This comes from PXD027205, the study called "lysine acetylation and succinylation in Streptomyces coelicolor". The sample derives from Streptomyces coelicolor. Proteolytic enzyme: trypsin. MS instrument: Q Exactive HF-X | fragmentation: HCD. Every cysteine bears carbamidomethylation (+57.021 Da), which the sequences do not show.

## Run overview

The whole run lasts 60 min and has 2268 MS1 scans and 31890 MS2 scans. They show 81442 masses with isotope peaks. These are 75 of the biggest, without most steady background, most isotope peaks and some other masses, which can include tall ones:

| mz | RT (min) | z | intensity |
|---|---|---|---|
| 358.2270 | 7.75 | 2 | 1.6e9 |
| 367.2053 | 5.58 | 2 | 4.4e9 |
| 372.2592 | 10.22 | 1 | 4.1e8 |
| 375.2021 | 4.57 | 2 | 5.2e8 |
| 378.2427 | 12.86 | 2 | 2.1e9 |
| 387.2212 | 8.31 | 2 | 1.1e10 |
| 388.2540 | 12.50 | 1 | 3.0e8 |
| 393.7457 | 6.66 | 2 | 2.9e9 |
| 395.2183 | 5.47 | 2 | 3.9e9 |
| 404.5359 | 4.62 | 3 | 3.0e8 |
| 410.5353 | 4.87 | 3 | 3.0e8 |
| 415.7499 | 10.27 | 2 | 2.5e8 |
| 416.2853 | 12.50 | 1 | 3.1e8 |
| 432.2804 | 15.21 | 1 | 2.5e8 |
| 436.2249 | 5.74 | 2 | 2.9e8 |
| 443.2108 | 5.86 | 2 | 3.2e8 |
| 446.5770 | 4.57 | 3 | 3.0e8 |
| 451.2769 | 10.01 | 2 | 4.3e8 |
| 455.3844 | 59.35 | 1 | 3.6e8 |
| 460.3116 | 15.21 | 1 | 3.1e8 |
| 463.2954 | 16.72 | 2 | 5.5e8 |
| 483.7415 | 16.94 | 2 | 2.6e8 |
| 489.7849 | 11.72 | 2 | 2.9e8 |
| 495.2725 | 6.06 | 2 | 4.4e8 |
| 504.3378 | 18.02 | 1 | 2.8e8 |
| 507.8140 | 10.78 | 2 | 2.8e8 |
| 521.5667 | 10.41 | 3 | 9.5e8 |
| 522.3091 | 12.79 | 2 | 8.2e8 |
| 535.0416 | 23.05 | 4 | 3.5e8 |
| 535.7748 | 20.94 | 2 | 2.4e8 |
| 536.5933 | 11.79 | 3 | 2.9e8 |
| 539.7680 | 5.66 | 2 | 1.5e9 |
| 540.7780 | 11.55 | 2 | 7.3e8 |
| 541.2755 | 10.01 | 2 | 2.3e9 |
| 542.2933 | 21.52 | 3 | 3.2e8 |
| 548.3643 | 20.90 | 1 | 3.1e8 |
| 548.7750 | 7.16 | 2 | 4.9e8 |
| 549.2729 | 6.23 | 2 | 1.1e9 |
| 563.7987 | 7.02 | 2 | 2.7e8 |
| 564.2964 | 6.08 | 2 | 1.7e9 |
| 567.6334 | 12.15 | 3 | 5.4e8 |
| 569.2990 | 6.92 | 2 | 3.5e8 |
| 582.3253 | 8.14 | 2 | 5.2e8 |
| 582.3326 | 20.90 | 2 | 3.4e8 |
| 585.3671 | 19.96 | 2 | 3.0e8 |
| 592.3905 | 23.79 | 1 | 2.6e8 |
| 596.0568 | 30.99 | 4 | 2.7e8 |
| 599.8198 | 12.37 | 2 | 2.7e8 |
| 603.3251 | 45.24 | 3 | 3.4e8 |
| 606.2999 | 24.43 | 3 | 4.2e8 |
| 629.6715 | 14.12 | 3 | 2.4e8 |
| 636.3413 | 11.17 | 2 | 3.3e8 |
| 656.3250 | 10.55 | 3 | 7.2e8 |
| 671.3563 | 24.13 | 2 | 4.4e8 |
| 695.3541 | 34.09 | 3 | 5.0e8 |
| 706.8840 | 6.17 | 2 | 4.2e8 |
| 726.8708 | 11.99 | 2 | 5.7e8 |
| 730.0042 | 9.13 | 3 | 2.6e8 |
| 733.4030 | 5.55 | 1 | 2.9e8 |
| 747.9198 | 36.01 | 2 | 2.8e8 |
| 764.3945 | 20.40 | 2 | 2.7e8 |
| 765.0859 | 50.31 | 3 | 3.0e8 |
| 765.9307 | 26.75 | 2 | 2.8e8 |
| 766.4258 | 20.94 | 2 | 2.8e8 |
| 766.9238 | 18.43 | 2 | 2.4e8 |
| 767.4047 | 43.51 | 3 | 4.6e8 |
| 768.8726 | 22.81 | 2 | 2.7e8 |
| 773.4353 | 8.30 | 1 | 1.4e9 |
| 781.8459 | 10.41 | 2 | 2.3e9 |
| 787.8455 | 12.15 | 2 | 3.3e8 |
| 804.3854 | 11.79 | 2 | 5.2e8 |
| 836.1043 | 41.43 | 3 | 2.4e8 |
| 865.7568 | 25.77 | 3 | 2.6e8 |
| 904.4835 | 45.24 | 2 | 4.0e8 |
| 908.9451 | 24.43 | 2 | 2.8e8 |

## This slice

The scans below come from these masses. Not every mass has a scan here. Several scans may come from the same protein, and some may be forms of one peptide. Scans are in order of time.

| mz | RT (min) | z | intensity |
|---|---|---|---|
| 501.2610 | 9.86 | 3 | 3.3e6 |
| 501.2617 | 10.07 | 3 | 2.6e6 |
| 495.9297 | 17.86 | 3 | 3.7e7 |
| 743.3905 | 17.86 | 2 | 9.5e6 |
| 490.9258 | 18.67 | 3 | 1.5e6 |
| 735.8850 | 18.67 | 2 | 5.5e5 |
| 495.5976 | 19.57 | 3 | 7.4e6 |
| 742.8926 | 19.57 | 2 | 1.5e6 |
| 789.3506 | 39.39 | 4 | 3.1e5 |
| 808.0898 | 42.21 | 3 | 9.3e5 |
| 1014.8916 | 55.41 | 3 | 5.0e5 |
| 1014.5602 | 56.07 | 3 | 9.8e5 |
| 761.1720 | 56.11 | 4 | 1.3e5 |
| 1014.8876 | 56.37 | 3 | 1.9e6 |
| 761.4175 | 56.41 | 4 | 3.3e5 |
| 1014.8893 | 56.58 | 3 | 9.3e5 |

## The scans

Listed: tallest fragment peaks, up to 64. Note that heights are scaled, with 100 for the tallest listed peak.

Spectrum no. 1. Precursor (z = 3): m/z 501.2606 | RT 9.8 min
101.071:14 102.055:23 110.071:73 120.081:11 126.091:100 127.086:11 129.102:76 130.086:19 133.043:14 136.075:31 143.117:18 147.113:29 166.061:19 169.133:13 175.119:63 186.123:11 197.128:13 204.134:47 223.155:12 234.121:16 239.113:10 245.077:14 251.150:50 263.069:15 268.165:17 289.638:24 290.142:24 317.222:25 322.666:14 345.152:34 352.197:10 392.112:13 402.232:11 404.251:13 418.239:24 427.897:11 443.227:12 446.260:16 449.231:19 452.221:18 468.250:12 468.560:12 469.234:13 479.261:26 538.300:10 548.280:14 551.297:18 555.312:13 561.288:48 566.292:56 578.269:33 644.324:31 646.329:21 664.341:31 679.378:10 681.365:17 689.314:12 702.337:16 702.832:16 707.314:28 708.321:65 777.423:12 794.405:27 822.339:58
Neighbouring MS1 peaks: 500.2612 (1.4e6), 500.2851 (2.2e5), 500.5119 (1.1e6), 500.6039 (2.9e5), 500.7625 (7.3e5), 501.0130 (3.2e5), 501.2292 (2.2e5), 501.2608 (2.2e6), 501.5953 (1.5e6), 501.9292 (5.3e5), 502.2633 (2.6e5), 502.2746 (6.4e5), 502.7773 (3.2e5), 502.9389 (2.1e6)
Ions assigned: y1 147.113, y2 204.134, y4 446.260, y5 561.288, y6 708.321, b2 251.150, b3 352.197, y1-H2O 129.102, y1-NH3 130.086, y2-H2O 186.123, y6-CH4SO 644.324, y10-H2O++ 566.292, a2 223.155, M[+15.9949]DE internal 392.112, immonium E 102.055, immonium H 110.071, immonium K(ac)-NH3 126.091, immonium K(ac) 143.117
Best hit: LHTK[+42.0106]TGLM[+15.9949]DELGK selected as M+1 [90%]
From: Signal recognition particle receptor FtsY (ftsY, Q9ZBP9)

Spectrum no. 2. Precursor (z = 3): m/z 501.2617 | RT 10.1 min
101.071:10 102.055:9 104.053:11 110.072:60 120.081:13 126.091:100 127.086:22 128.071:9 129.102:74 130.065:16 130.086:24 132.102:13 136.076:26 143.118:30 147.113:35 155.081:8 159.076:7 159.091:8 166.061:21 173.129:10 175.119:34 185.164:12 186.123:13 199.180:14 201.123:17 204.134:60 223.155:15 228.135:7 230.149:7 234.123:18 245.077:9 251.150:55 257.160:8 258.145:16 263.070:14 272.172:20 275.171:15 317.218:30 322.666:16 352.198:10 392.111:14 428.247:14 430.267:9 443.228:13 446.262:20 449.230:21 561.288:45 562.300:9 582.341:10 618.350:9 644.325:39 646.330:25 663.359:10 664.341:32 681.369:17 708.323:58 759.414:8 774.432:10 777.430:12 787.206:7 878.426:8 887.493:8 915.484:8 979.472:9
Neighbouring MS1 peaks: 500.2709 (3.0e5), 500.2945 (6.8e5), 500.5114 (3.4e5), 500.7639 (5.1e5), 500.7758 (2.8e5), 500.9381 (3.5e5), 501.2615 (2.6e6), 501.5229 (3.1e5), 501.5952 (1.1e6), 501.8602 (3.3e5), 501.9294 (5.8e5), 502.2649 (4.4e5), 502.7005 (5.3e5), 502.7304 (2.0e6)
Ions assigned: y1 147.113, y2 204.134, y3 317.218, y4 446.262, y5 561.288, y6 708.323, y8 878.426, y9 979.472, b2 251.150, b3 352.198, y1-H2O 129.102, y1-NH3 130.086, y2-H2O 186.123, y4-H2O 428.247, y6-CH4SO 644.325, y9-CH4SO 915.484, a2 223.155, M[+15.9949]DE internal 392.111, immonium E 102.055, immonium M 104.053, immonium H 110.072, immonium K(ac)-NH3 126.091, immonium K(ac) 143.118
Best hit: LHTK[+42.0106]TGLM[+15.9949]DELGK selected as M+1 [99%]
From: Signal recognition particle receptor FtsY (ftsY, Q9ZBP9)

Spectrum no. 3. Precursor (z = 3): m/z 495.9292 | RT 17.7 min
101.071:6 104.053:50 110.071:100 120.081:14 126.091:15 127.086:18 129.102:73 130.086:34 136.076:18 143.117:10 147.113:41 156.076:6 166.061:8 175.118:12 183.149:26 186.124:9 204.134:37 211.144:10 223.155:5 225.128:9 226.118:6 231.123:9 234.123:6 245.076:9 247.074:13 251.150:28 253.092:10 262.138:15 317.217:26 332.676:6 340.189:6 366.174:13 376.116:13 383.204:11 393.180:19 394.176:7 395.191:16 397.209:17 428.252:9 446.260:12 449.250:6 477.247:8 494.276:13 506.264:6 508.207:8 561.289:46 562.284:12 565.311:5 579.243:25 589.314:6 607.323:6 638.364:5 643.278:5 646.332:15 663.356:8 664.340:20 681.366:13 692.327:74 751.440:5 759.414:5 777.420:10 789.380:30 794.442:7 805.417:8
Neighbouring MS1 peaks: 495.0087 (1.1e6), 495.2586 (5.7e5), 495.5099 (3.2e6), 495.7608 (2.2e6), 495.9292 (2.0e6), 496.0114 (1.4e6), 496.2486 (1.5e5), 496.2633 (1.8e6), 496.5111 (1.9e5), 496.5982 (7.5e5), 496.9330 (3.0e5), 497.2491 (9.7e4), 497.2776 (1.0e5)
Ions assigned: y1 147.113, y2 204.134, y3 317.217, y4 446.260, y5 561.289, y6 692.327, y7 805.417, b2 251.150, b6 681.366, y1-H2O 129.102, y1-NH3 130.086, y2-H2O 186.124, y4-H2O 428.252, b5-NH3 607.323, b6-H2O 663.356, b6-NH3 664.340, b6-NH3++ 332.676, b7-NH3 777.420, a2 223.155, DE internal 245.076, MD internal 247.074, MDE internal 376.116, immonium M 104.053, immonium H 110.071
Best hit: LHTK[+43.0058]TGLMDELGK [90%]
From: Signal recognition particle receptor FtsY (ftsY, Q9ZBP9)

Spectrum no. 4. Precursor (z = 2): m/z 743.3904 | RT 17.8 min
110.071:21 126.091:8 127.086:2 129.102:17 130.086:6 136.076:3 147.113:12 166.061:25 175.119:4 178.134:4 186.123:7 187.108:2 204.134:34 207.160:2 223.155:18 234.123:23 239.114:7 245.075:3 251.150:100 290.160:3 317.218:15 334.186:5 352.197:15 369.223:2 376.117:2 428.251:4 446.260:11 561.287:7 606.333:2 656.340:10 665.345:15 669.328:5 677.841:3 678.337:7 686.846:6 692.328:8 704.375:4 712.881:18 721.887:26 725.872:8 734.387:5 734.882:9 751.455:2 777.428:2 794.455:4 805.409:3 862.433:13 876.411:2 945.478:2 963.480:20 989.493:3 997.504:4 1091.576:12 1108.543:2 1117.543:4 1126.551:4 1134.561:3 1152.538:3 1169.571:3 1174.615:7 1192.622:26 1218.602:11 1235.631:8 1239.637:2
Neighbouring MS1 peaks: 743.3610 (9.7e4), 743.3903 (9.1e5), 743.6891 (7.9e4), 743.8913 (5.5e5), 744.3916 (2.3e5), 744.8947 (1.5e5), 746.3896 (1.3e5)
The same neutral mass as scan 3, at another charge and at about the same time. The peaks in common include that scan's b2, y1, y2, y3, y4, y5, y6 and y7.
Ions assigned: y1 147.113, y2 204.134, y3 317.218, y4 446.260, y5 561.287, y6 692.328, y7 805.409, y8 862.433, y9 963.480, y11 1235.631, y12++ 686.846, b2 251.150, b3 352.197, b7 794.455, b10 1169.571, y1-H2O 129.102, y1-NH3 130.086, y2-H2O 186.123, y2-NH3 187.108, y4-H2O 428.251, y9-H2O 945.478, y11-NH3 1218.602, y12-H2O++ 677.841, y12-NH3++ 678.337, b3-H2O 334.186, b5-H2O 606.333, b7-NH3 777.428, b10-NH3 1152.538, a2 223.155, precursor-H2O++ 734.387, precursor-NH3++ 734.882, HT internal 239.114, DE internal 245.075, MDE internal 376.117, immonium H 110.071
Best hit: LHTK[+43.0058]TGLMDELGK [90%]
From: Signal recognition particle receptor FtsY (ftsY, Q9ZBP9)

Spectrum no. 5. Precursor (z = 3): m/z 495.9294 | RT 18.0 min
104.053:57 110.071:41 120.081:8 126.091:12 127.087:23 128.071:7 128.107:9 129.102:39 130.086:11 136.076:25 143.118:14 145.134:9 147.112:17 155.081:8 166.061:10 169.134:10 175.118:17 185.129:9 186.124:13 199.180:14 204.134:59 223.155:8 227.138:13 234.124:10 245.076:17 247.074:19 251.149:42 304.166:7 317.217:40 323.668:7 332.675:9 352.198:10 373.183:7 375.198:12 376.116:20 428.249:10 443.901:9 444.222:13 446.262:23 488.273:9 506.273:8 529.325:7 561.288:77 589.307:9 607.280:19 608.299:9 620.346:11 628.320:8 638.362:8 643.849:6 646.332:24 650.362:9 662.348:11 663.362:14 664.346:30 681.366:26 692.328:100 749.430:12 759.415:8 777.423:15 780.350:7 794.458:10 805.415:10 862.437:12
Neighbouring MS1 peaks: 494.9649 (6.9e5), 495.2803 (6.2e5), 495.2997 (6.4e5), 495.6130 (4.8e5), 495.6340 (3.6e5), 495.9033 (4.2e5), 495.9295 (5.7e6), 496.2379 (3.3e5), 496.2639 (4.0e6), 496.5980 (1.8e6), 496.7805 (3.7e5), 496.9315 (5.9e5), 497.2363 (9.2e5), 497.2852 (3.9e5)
The same neutral mass as scan 4, in a different charge state and at about the same time. Recurring here: that scan's y1, y2, y3, y4, y5, y6, y7 and y8.
Ions assigned: y1 147.112, y2 204.134, y3 317.217, y4 446.262, y5 561.288, y6 692.328, y7 805.415, y8 862.437, b2 251.149, b3 352.198, b6 681.366, b7 794.458, y1-H2O 129.102, y1-NH3 130.086, y2-H2O 186.124, y4-H2O 428.249, b4-NH3 506.273, b5-NH3++ 304.166, b6-H2O 663.362, b6-NH3 664.346, b6-NH3++ 332.675, b7-NH3 777.423, a2 223.155, DE internal 245.076, MD internal 247.074, MDE internal 376.116, immonium M 104.053, immonium H 110.071
Best hit: LHTK[+43.0058]TGLMDELGK [90%]
From: Signal recognition particle receptor FtsY (ftsY, Q9ZBP9)

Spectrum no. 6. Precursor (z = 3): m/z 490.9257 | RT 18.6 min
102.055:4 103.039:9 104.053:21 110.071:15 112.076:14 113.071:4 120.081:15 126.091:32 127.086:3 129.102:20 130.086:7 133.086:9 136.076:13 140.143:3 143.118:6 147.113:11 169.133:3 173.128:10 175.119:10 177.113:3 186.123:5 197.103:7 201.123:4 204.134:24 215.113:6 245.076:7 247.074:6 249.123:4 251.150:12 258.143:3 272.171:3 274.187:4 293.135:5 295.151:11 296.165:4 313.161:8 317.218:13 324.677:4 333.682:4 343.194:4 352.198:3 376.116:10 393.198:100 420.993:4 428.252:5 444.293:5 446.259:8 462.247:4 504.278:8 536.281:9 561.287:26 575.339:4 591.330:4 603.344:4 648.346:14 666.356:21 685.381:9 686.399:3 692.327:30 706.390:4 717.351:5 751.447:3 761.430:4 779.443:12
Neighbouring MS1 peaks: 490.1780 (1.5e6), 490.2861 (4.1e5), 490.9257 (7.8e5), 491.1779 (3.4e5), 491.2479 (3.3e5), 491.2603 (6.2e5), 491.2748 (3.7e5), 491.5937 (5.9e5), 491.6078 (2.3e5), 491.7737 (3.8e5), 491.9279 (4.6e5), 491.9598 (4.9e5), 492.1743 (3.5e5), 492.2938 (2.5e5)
Compared with scan 3, this peptide measures about 15.01 Da lighter. Shared peaks include that scan's b2, y1, y2, y3, y4, y5 and y6. Shifted by that mass: scan 3's b6 to 666.356.
Ions assigned: y1 147.113, y2 204.134, y3 317.218, y4 446.259, y5 561.287, y6 692.327, b2 251.150, b3 352.198, b6 666.356, b6++ 333.682, b7 779.443, y1-H2O 129.102, y1-NH3 130.086, y2-H2O 186.123, y4-H2O 428.252, b5-H2O 591.330, b5-H2O++ 296.165, b6-H2O 648.346, b6-H2O++ 324.677, b7-H2O 761.430, a7 751.447, MDE internal 376.116, immonium E 102.055, immonium M 104.053, immonium H 110.071
Best hit: LHTK[+27.9949]TGLMDELGK [90%]
From: Signal recognition particle receptor FtsY (ftsY, Q9ZBP9)

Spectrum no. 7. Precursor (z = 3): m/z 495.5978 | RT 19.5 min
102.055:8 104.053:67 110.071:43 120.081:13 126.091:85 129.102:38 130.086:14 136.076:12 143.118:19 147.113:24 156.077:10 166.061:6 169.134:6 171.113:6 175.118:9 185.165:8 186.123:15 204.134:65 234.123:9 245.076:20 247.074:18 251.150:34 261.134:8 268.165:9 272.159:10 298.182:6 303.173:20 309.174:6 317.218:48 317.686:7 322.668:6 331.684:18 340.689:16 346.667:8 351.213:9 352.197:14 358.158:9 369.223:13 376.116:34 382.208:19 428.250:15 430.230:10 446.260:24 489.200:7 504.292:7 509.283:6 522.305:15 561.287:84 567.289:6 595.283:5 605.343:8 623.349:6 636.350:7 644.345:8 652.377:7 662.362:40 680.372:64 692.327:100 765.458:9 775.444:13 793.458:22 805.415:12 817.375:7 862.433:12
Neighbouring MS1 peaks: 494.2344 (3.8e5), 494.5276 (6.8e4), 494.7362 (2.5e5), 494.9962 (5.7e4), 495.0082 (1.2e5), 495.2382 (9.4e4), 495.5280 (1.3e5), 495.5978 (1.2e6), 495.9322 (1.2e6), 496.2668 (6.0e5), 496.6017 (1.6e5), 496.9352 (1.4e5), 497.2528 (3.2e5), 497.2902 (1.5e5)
Compared with scan 3, the neutral mass is about 0.99 Da lighter. Recurring here: scan 3's b2, y1, y2, y3, y4, y5, y6 and y7. Shifted by that mass: scan 3's b6 to 680.372.
Ions assigned: y1 147.113, y2 204.134, y3 317.218, y4 446.260, y5 561.287, y6 692.327, y6++ 346.667, y7 805.415, y8 862.433, b2 251.150, b3 352.197, b4 522.305, b5 623.349, b6 680.372, b6++ 340.689, b7 793.458, y1-H2O 129.102, y1-NH3 130.086, y2-H2O 186.123, y4-H2O 428.250, b4-H2O 504.292, b5-H2O 605.343, b5-H2O++ 303.173, b6-H2O 662.362, b6-H2O++ 331.684, b7-H2O 775.444, a6 652.377, a7 765.458, GL internal 171.113, DE internal 245.076, MD internal 247.074, TK[+42.0106] internal 272.159, DEL internal 358.158, MDE internal 376.116, TK[+42.0106]TG internal 430.230, LMDE internal 489.200, immonium E 102.055, immonium M 104.053, immonium H 110.071, immonium K(ac)-NH3 126.091, immonium K(ac) 143.118
Best hit: LHTK[+42.0106]TGLMDELGK [99%]
From: Signal recognition particle receptor FtsY (ftsY, Q9ZBP9)

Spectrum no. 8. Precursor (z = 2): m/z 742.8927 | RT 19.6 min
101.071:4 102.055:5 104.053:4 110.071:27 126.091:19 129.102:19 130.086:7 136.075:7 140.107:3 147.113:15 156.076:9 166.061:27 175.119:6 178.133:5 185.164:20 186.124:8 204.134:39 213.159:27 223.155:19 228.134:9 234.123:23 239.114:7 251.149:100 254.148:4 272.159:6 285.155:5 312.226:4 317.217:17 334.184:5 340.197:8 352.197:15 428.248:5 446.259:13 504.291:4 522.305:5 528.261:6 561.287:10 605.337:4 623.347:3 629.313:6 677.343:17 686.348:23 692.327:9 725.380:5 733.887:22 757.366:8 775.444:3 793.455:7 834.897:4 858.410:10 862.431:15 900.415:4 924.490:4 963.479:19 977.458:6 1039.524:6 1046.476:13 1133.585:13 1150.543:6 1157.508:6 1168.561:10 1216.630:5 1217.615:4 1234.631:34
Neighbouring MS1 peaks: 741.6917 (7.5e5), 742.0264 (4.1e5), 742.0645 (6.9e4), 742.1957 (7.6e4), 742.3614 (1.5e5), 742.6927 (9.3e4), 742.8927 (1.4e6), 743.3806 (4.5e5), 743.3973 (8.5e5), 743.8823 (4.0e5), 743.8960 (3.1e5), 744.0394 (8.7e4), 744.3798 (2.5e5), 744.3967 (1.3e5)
The same neutral mass as scan 7, at another charge and at about the same time. The peaks in common include that scan's b7, y1, y2, y3, y4, y5, y6 and y8.
Ions assigned: y1 147.113, y2 204.134, y3 317.217, y4 446.259, y5 561.287, y6 692.327, y8 862.431, y9 963.479, y10 1133.585, y11 1234.631, y12++ 686.348, b2 251.149, b3 352.197, b4 522.305, b5 623.347, b7 793.455, b8 924.490, b9 1039.524, b10 1168.561, y1-H2O 129.102, y1-NH3 130.086, y2-H2O 186.124, y4-H2O 428.248, y11-H2O 1216.630, y11-NH3 1217.615, y12-H2O++ 677.343, b3-H2O 334.184, b4-H2O 504.291, b5-H2O 605.337, b7-H2O 775.444, b10-H2O 1150.543, a2 223.155, precursor-H2O++ 733.887, HT internal 239.114, TK[+42.0106]-H2O internal 254.148, TK[+42.0106] internal 272.159, immonium E 102.055, immonium M 104.053, immonium H 110.071, immonium K(ac)-NH3 126.091
Best hit: LHTK[+42.0106]TGLMDELGK [99%]
From: Signal recognition particle receptor FtsY (ftsY, Q9ZBP9)

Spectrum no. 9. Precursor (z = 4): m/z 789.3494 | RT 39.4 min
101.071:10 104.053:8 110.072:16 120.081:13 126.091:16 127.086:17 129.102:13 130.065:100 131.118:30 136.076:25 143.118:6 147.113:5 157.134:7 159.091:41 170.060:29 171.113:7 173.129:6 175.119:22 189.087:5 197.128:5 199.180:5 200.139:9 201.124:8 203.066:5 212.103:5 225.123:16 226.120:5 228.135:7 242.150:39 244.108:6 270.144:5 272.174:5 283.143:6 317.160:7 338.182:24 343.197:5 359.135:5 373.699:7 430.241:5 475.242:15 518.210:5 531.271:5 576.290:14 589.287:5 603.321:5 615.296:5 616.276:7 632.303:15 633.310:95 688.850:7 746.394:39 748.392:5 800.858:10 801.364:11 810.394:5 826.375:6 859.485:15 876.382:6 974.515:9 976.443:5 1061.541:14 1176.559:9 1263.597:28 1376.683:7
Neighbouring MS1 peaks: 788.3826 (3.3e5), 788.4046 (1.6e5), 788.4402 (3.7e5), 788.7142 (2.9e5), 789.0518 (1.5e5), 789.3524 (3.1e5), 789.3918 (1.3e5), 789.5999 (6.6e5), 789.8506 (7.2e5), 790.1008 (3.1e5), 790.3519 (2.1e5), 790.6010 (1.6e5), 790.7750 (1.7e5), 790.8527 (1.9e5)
Ions assigned: none made
Best hit: no reliable match

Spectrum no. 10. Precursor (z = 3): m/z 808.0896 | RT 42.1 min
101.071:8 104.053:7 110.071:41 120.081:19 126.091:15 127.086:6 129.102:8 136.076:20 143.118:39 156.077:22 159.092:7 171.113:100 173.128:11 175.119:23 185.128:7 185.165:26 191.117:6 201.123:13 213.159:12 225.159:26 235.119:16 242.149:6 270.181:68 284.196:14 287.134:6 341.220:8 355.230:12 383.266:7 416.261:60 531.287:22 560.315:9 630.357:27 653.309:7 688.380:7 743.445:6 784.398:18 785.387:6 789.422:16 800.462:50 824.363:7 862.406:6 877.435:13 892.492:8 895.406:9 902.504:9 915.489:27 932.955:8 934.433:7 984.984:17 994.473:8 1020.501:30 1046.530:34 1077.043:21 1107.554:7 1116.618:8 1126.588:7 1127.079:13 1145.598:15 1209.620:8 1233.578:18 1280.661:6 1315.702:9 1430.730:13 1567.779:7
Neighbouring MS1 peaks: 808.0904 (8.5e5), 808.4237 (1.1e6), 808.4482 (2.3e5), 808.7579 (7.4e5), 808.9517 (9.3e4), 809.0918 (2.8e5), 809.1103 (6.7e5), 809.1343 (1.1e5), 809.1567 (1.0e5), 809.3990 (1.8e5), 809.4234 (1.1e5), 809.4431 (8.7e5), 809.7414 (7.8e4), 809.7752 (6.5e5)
Ions assigned: y1 175.119, y4 416.261, y5 531.287, y6 630.357, y7 743.445, y8 800.462, y9 915.489, y10 1046.530, y11 1145.598, y12 1315.702, y13 1430.730, y14 1567.779, y14++ 784.398, y15++ 877.435, y17++ 984.984, y18++ 1020.501, y19++ 1077.043, y20++ 1126.588, b2 171.113, b3 270.181, b4 383.266, b10 1107.554, y16-NH3++ 932.955, a2 143.118, IA internal 185.128, VI-CO internal 185.165, VI internal 213.159, GAL internal 242.149, AVI internal 284.196, ASQ internal 287.134, immonium Q 101.071, immonium M 104.053, immonium H 110.071, immonium K(ac)-NH3 126.091, immonium W 159.092, y20++ iso1 1127.079
Best hit: VAVIASQWHDK[+42.0106]VMDGLVDGALR [99%]
From: 6,7-dimethyl-8-ribityllumazine synthase (ribH, Q9EWJ9)

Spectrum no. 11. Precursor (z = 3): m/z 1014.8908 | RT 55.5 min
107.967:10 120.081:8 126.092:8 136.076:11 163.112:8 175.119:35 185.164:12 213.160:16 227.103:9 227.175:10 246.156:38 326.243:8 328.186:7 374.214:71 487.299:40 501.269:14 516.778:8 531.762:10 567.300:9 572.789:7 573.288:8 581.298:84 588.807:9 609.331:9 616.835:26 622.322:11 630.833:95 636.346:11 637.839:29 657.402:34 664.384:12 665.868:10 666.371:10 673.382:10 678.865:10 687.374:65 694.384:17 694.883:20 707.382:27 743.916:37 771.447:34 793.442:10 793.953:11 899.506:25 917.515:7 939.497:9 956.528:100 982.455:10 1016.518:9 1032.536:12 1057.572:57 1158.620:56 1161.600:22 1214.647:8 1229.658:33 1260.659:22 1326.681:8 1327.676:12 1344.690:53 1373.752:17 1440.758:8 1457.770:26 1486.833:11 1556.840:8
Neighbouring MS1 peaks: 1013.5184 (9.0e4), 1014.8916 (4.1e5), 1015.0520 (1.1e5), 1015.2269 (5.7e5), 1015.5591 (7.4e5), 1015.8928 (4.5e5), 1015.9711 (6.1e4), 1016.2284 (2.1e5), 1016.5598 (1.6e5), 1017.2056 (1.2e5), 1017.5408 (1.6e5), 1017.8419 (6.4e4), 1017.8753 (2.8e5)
Ions assigned: y1 175.119, y2 246.156, y3 374.214, y4 487.299, y6 657.402, y7 771.447, y8 899.506, y9 956.528, y10 1057.572, y11 1158.620, y12 1229.658, y13 1344.690, y14 1457.770, y15 1556.840, b3 328.186, b5 636.346, b6 707.382, b8 917.515, b9++ 516.778, b10++ 581.298, b11 1260.659, b11++ 630.833, b12 1373.752, b12++ 687.374, b13 1486.833, b13++ 743.916, y9-NH3 939.497, y13-H2O 1326.681, b10-NH3++ 572.789, b11-NH3++ 622.322, b12-NH3++ 678.865, VL-CO internal 185.164, VL internal 213.160, LL internal 227.175, VLL internal 326.243, b10-NH3++ iso1 573.288, y13-H2O iso1 1327.676
Best hit: VVEK[+43.0058]HAPLDEVLLVLDATTGQNGLIQAR [85%]
From: Signal recognition particle receptor FtsY (ftsY, Q9ZBP9)

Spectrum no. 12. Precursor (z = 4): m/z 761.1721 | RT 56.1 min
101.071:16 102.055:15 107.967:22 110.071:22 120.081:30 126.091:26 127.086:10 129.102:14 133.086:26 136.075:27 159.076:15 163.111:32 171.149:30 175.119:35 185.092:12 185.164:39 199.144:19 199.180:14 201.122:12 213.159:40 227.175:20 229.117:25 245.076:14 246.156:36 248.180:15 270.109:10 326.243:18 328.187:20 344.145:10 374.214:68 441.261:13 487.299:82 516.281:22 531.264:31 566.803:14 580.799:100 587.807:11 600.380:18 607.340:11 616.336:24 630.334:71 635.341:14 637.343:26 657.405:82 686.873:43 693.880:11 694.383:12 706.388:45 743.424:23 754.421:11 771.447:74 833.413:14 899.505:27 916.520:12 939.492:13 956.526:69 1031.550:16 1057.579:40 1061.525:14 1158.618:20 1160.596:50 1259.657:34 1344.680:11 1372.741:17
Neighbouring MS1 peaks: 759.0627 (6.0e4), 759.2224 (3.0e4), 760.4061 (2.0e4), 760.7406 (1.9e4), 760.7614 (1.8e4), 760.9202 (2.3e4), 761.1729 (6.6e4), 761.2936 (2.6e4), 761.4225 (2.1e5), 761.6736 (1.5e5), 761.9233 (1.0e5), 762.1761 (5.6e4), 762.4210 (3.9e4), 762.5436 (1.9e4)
Compared with scan 11, this peptide measures about 0.99 Da lighter. The peaks in common include scan 11's y4, y6, y7, y8, y9, y10, y11 and y13. Shifted by that mass, divided by the ion's charge: scan 11's b5 to 635.341, b6 to 706.388, b8 to 916.520, b9++ to 516.281, b10++ to 580.799.
Ions assigned: y1 175.119, y2 246.156, y3 374.214, y4 487.299, y5 600.380, y6 657.405, y7 771.447, y8 899.505, y9 956.526, y10 1057.579, y11 1158.618, y13 1344.680, b2 199.144, b3 328.187, b5 635.341, b6 706.388, b8 916.520, b9 1031.550, b9++ 516.281, b10 1160.596, b10++ 580.799, b11 1259.657, b11++ 630.334, b12 1372.741, b12++ 686.873, b13++ 743.424, y7-NH3 754.421, y9-NH3 939.492, a2 171.149, TG internal 159.076, VL-CO internal 185.164, LL-CO internal 199.180, VE-CO internal 201.122, VL internal 213.159, LL internal 227.175, VE internal 229.117, DE internal 245.076, VLL internal 326.243, DEV internal 344.145, immonium Q 101.071, immonium E 102.055, immonium H 110.071, immonium K(ac)-NH3 126.091
Best hit: VVEK[+42.0106]HAPLDEVLLVLDATTGQNGLIQAR [99%]
From: Signal recognition particle receptor FtsY (ftsY, Q9ZBP9)

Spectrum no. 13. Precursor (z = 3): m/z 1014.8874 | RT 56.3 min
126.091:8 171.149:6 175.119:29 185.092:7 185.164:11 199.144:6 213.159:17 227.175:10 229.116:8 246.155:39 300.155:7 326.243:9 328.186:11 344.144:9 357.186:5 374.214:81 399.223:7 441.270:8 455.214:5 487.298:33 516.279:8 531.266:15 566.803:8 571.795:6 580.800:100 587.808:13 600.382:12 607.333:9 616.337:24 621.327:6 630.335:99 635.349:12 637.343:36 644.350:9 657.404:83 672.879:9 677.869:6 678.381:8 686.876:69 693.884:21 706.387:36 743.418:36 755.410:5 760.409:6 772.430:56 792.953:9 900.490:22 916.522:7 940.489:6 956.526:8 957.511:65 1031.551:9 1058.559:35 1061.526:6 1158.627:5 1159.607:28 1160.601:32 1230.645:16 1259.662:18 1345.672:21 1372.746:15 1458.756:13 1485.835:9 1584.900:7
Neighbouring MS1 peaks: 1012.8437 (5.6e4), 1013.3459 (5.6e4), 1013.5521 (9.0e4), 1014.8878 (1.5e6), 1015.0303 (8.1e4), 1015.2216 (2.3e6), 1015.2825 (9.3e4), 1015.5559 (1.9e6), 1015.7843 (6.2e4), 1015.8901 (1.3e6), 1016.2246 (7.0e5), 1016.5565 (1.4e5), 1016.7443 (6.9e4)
Relative to scan 12, the neutral mass is about 0.98 Da heavier. The peaks in common include scan 12's b12++, b13++, y1, y2, y3, y4, y5 and y6. Moved by the same mass: scan 12's y7 to 772.430, y8 to 900.490, y9 to 957.511, y10 to 1058.559, y11 to 1159.607.
Ions assigned: y1 175.119, y2 246.155, y3 374.214, y4 487.298, y5 600.382, y6 657.404, y7 772.430, y8 900.490, y9 957.511, y10 1058.559, y11 1159.607, y12 1230.645, y13 1345.672, y14 1458.756, b2 199.144, b3 328.186, b5 635.349, b6 706.387, b8 916.522, b9 1031.551, b9++ 516.279, b10 1160.601, b10++ 580.800, b11 1259.662, b11++ 630.335, b12 1372.746, b12++ 686.876, b13 1485.835, b13++ 743.418, b14 1584.900, b14++ 792.953, y3-NH3 357.186, y7-NH3 755.410, y9-NH3 940.489, b10-H2O++ 571.795, b11-H2O++ 621.327, b12-H2O++ 677.869, a2 171.149, VL-CO internal 185.164, VL internal 213.159, LL internal 227.175, VE internal 229.116, EK[+42.0106] internal 300.155, VLL internal 326.243, DEV internal 344.144, VEK[+42.0106] internal 399.223, LVLD internal 441.270, PLDE internal 455.214, immonium K(ac)-NH3 126.091
Best hit: VVEK[+42.0106]HAPLDEVLLVLDATTGQN[+0.9840]GLIQAR [90%]
From: Signal recognition particle receptor FtsY (ftsY, Q9ZBP9)

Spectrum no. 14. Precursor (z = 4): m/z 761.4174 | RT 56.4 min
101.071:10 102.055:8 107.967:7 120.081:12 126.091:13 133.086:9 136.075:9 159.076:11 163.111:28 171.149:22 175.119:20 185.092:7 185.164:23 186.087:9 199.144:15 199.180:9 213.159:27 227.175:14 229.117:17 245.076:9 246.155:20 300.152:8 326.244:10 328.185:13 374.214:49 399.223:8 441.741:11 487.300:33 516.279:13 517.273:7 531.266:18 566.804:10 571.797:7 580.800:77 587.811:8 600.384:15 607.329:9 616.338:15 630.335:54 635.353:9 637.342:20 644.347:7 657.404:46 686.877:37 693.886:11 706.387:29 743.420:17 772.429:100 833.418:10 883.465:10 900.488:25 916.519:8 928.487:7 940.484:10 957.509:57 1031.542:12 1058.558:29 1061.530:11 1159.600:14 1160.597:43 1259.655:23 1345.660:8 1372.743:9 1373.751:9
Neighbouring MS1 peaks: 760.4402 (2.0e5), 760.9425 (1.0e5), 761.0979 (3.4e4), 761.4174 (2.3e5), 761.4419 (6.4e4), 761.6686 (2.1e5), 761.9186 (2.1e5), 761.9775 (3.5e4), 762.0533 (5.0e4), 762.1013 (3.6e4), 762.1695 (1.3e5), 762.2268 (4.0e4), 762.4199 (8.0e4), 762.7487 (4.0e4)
Same neutral mass as scan 13, in a different charge state and at about the same time. Recurring here: scan 13's y5, y6, y7, y8, y9, y10, y11 and y13.
Ions assigned: y1 175.119, y2 246.155, y3 374.214, y4 487.300, y5 600.384, y6 657.404, y7 772.429, y8 900.488, y9 957.509, y10 1058.558, y11 1159.600, y13 1345.660, b2 199.144, b3 328.185, b5 635.353, b6 706.387, b8 916.519, b9 1031.542, b9++ 516.279, b10 1160.597, b10++ 580.800, b11 1259.655, b11++ 630.335, b12 1372.743, b12++ 686.877, b13++ 743.420, y8-NH3 883.465, y9-NH3 940.484, b10-H2O++ 571.797, a2 171.149, TG internal 159.076, VL-CO internal 185.164, GQ internal 186.087, LL-CO internal 199.180, VL internal 213.159, LL internal 227.175, VE internal 229.117, DE internal 245.076, EK[+42.0106] internal 300.152, VLL internal 326.244, VEK[+42.0106] internal 399.223, immonium Q 101.071, immonium E 102.055, immonium K(ac)-NH3 126.091, b12 iso1 1373.751
Best hit: VVEK[+42.0106]HAPLDEVLLVLDATTGQN[+0.9840]GLIQAR [90%]
From: Signal recognition particle receptor FtsY (ftsY, Q9ZBP9)

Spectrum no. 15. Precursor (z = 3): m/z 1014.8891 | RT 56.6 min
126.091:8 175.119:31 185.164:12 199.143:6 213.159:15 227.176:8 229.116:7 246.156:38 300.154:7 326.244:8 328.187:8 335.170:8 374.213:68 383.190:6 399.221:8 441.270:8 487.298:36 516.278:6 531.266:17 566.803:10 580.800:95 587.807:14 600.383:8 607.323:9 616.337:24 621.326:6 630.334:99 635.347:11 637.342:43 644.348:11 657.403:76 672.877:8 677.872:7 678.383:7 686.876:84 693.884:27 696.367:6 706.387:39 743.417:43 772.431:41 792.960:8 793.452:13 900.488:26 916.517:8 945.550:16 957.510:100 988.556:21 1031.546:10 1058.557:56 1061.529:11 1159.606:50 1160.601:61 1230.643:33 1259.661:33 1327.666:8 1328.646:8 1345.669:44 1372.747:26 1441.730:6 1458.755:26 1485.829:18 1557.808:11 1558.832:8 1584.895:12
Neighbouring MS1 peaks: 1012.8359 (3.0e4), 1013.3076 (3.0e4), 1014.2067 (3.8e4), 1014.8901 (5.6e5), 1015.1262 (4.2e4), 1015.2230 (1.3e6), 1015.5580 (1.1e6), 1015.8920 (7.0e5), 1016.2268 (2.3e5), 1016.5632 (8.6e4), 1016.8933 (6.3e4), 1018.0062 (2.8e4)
Same neutral mass as scan 14, in a different charge state and at about the same time. Shared peaks include that scan's y5, y6, y7, y8, y9, y10, y11 and y13.
Ions assigned: y1 175.119, y2 246.156, y3 374.213, y4 487.298, y5 600.383, y6 657.403, y7 772.431, y8 900.488, y9 957.510, y10 1058.557, y11 1159.606, y12 1230.643, y13 1345.669, y14 1458.755, y15 1557.808, b2 199.143, b3 328.187, b5 635.347, b6 706.387, b8 916.517, b9 1031.546, b9++ 516.278, b10 1160.601, b10++ 580.800, b11 1259.661, b11++ 630.334, b12 1372.747, b12++ 686.876, b13 1485.829, b13++ 743.417, b14 1584.895, b14++ 792.960, y13-H2O 1327.666, y13-NH3 1328.646, y14-NH3 1441.730, b11-H2O++ 621.326, b12-H2O++ 677.872, VL-CO internal 185.164, VL internal 213.159, LL internal 227.176, VE internal 229.116, EK[+42.0106] internal 300.154, VLL internal 326.244, VEK[+42.0106] internal 399.221, LVLD internal 441.270, immonium K(ac)-NH3 126.091
Best hit: VVEK[+42.0106]HAPLDEVLLVLDATTGQN[+0.9840]GLIQAR [90%]
From: Signal recognition particle receptor FtsY (ftsY, Q9ZBP9)

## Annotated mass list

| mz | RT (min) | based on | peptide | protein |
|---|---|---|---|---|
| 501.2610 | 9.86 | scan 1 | LHTK[+42.0106]TGLM[+15.9949]DELGK selected as M+1 | ftsY |
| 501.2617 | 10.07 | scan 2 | LHTK[+42.0106]TGLM[+15.9949]DELGK selected as M+1 | ftsY |
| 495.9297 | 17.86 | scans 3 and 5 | LHTK[+43.0058]TGLMDELGK | ftsY |
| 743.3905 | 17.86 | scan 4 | LHTK[+43.0058]TGLMDELGK | ftsY |
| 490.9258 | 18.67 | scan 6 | LHTK[+27.9949]TGLMDELGK | ftsY |
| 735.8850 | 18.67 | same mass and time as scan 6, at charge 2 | LHTK[+27.9949]TGLMDELGK | ftsY |
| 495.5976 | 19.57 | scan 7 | LHTK[+42.0106]TGLMDELGK | ftsY |
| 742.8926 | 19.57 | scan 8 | LHTK[+42.0106]TGLMDELGK | ftsY |
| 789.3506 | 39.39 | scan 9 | unlabelled | - |
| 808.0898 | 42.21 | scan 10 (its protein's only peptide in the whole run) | VAVIASQWHDK[+42.0106]VMDGLVDGALR | ribH (rests on one peptide) |
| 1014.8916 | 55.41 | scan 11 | VVEK[+43.0058]HAPLDEVLLVLDATTGQNGLIQAR | ftsY |
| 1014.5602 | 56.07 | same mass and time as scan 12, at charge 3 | VVEK[+42.0106]HAPLDEVLLVLDATTGQNGLIQAR | ftsY |
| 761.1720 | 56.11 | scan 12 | VVEK[+42.0106]HAPLDEVLLVLDATTGQNGLIQAR | ftsY |
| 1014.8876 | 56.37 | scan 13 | VVEK[+42.0106]HAPLDEVLLVLDATTGQN[+0.9840]GLIQAR | ftsY |
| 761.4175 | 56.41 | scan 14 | VVEK[+42.0106]HAPLDEVLLVLDATTGQN[+0.9840]GLIQAR | ftsY |
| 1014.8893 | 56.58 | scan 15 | VVEK[+42.0106]HAPLDEVLLVLDATTGQN[+0.9840]GLIQAR | ftsY |

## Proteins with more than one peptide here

- Scans 1, 2, 3, 4, 5, 6, 7, 8, 11, 12, 13, 14 and 15: 2 peptides of Signal recognition particle receptor FtsY (ftsY, Q9ZBP9). These scans cover residues 306-318 and 322-349 of its 412 residues.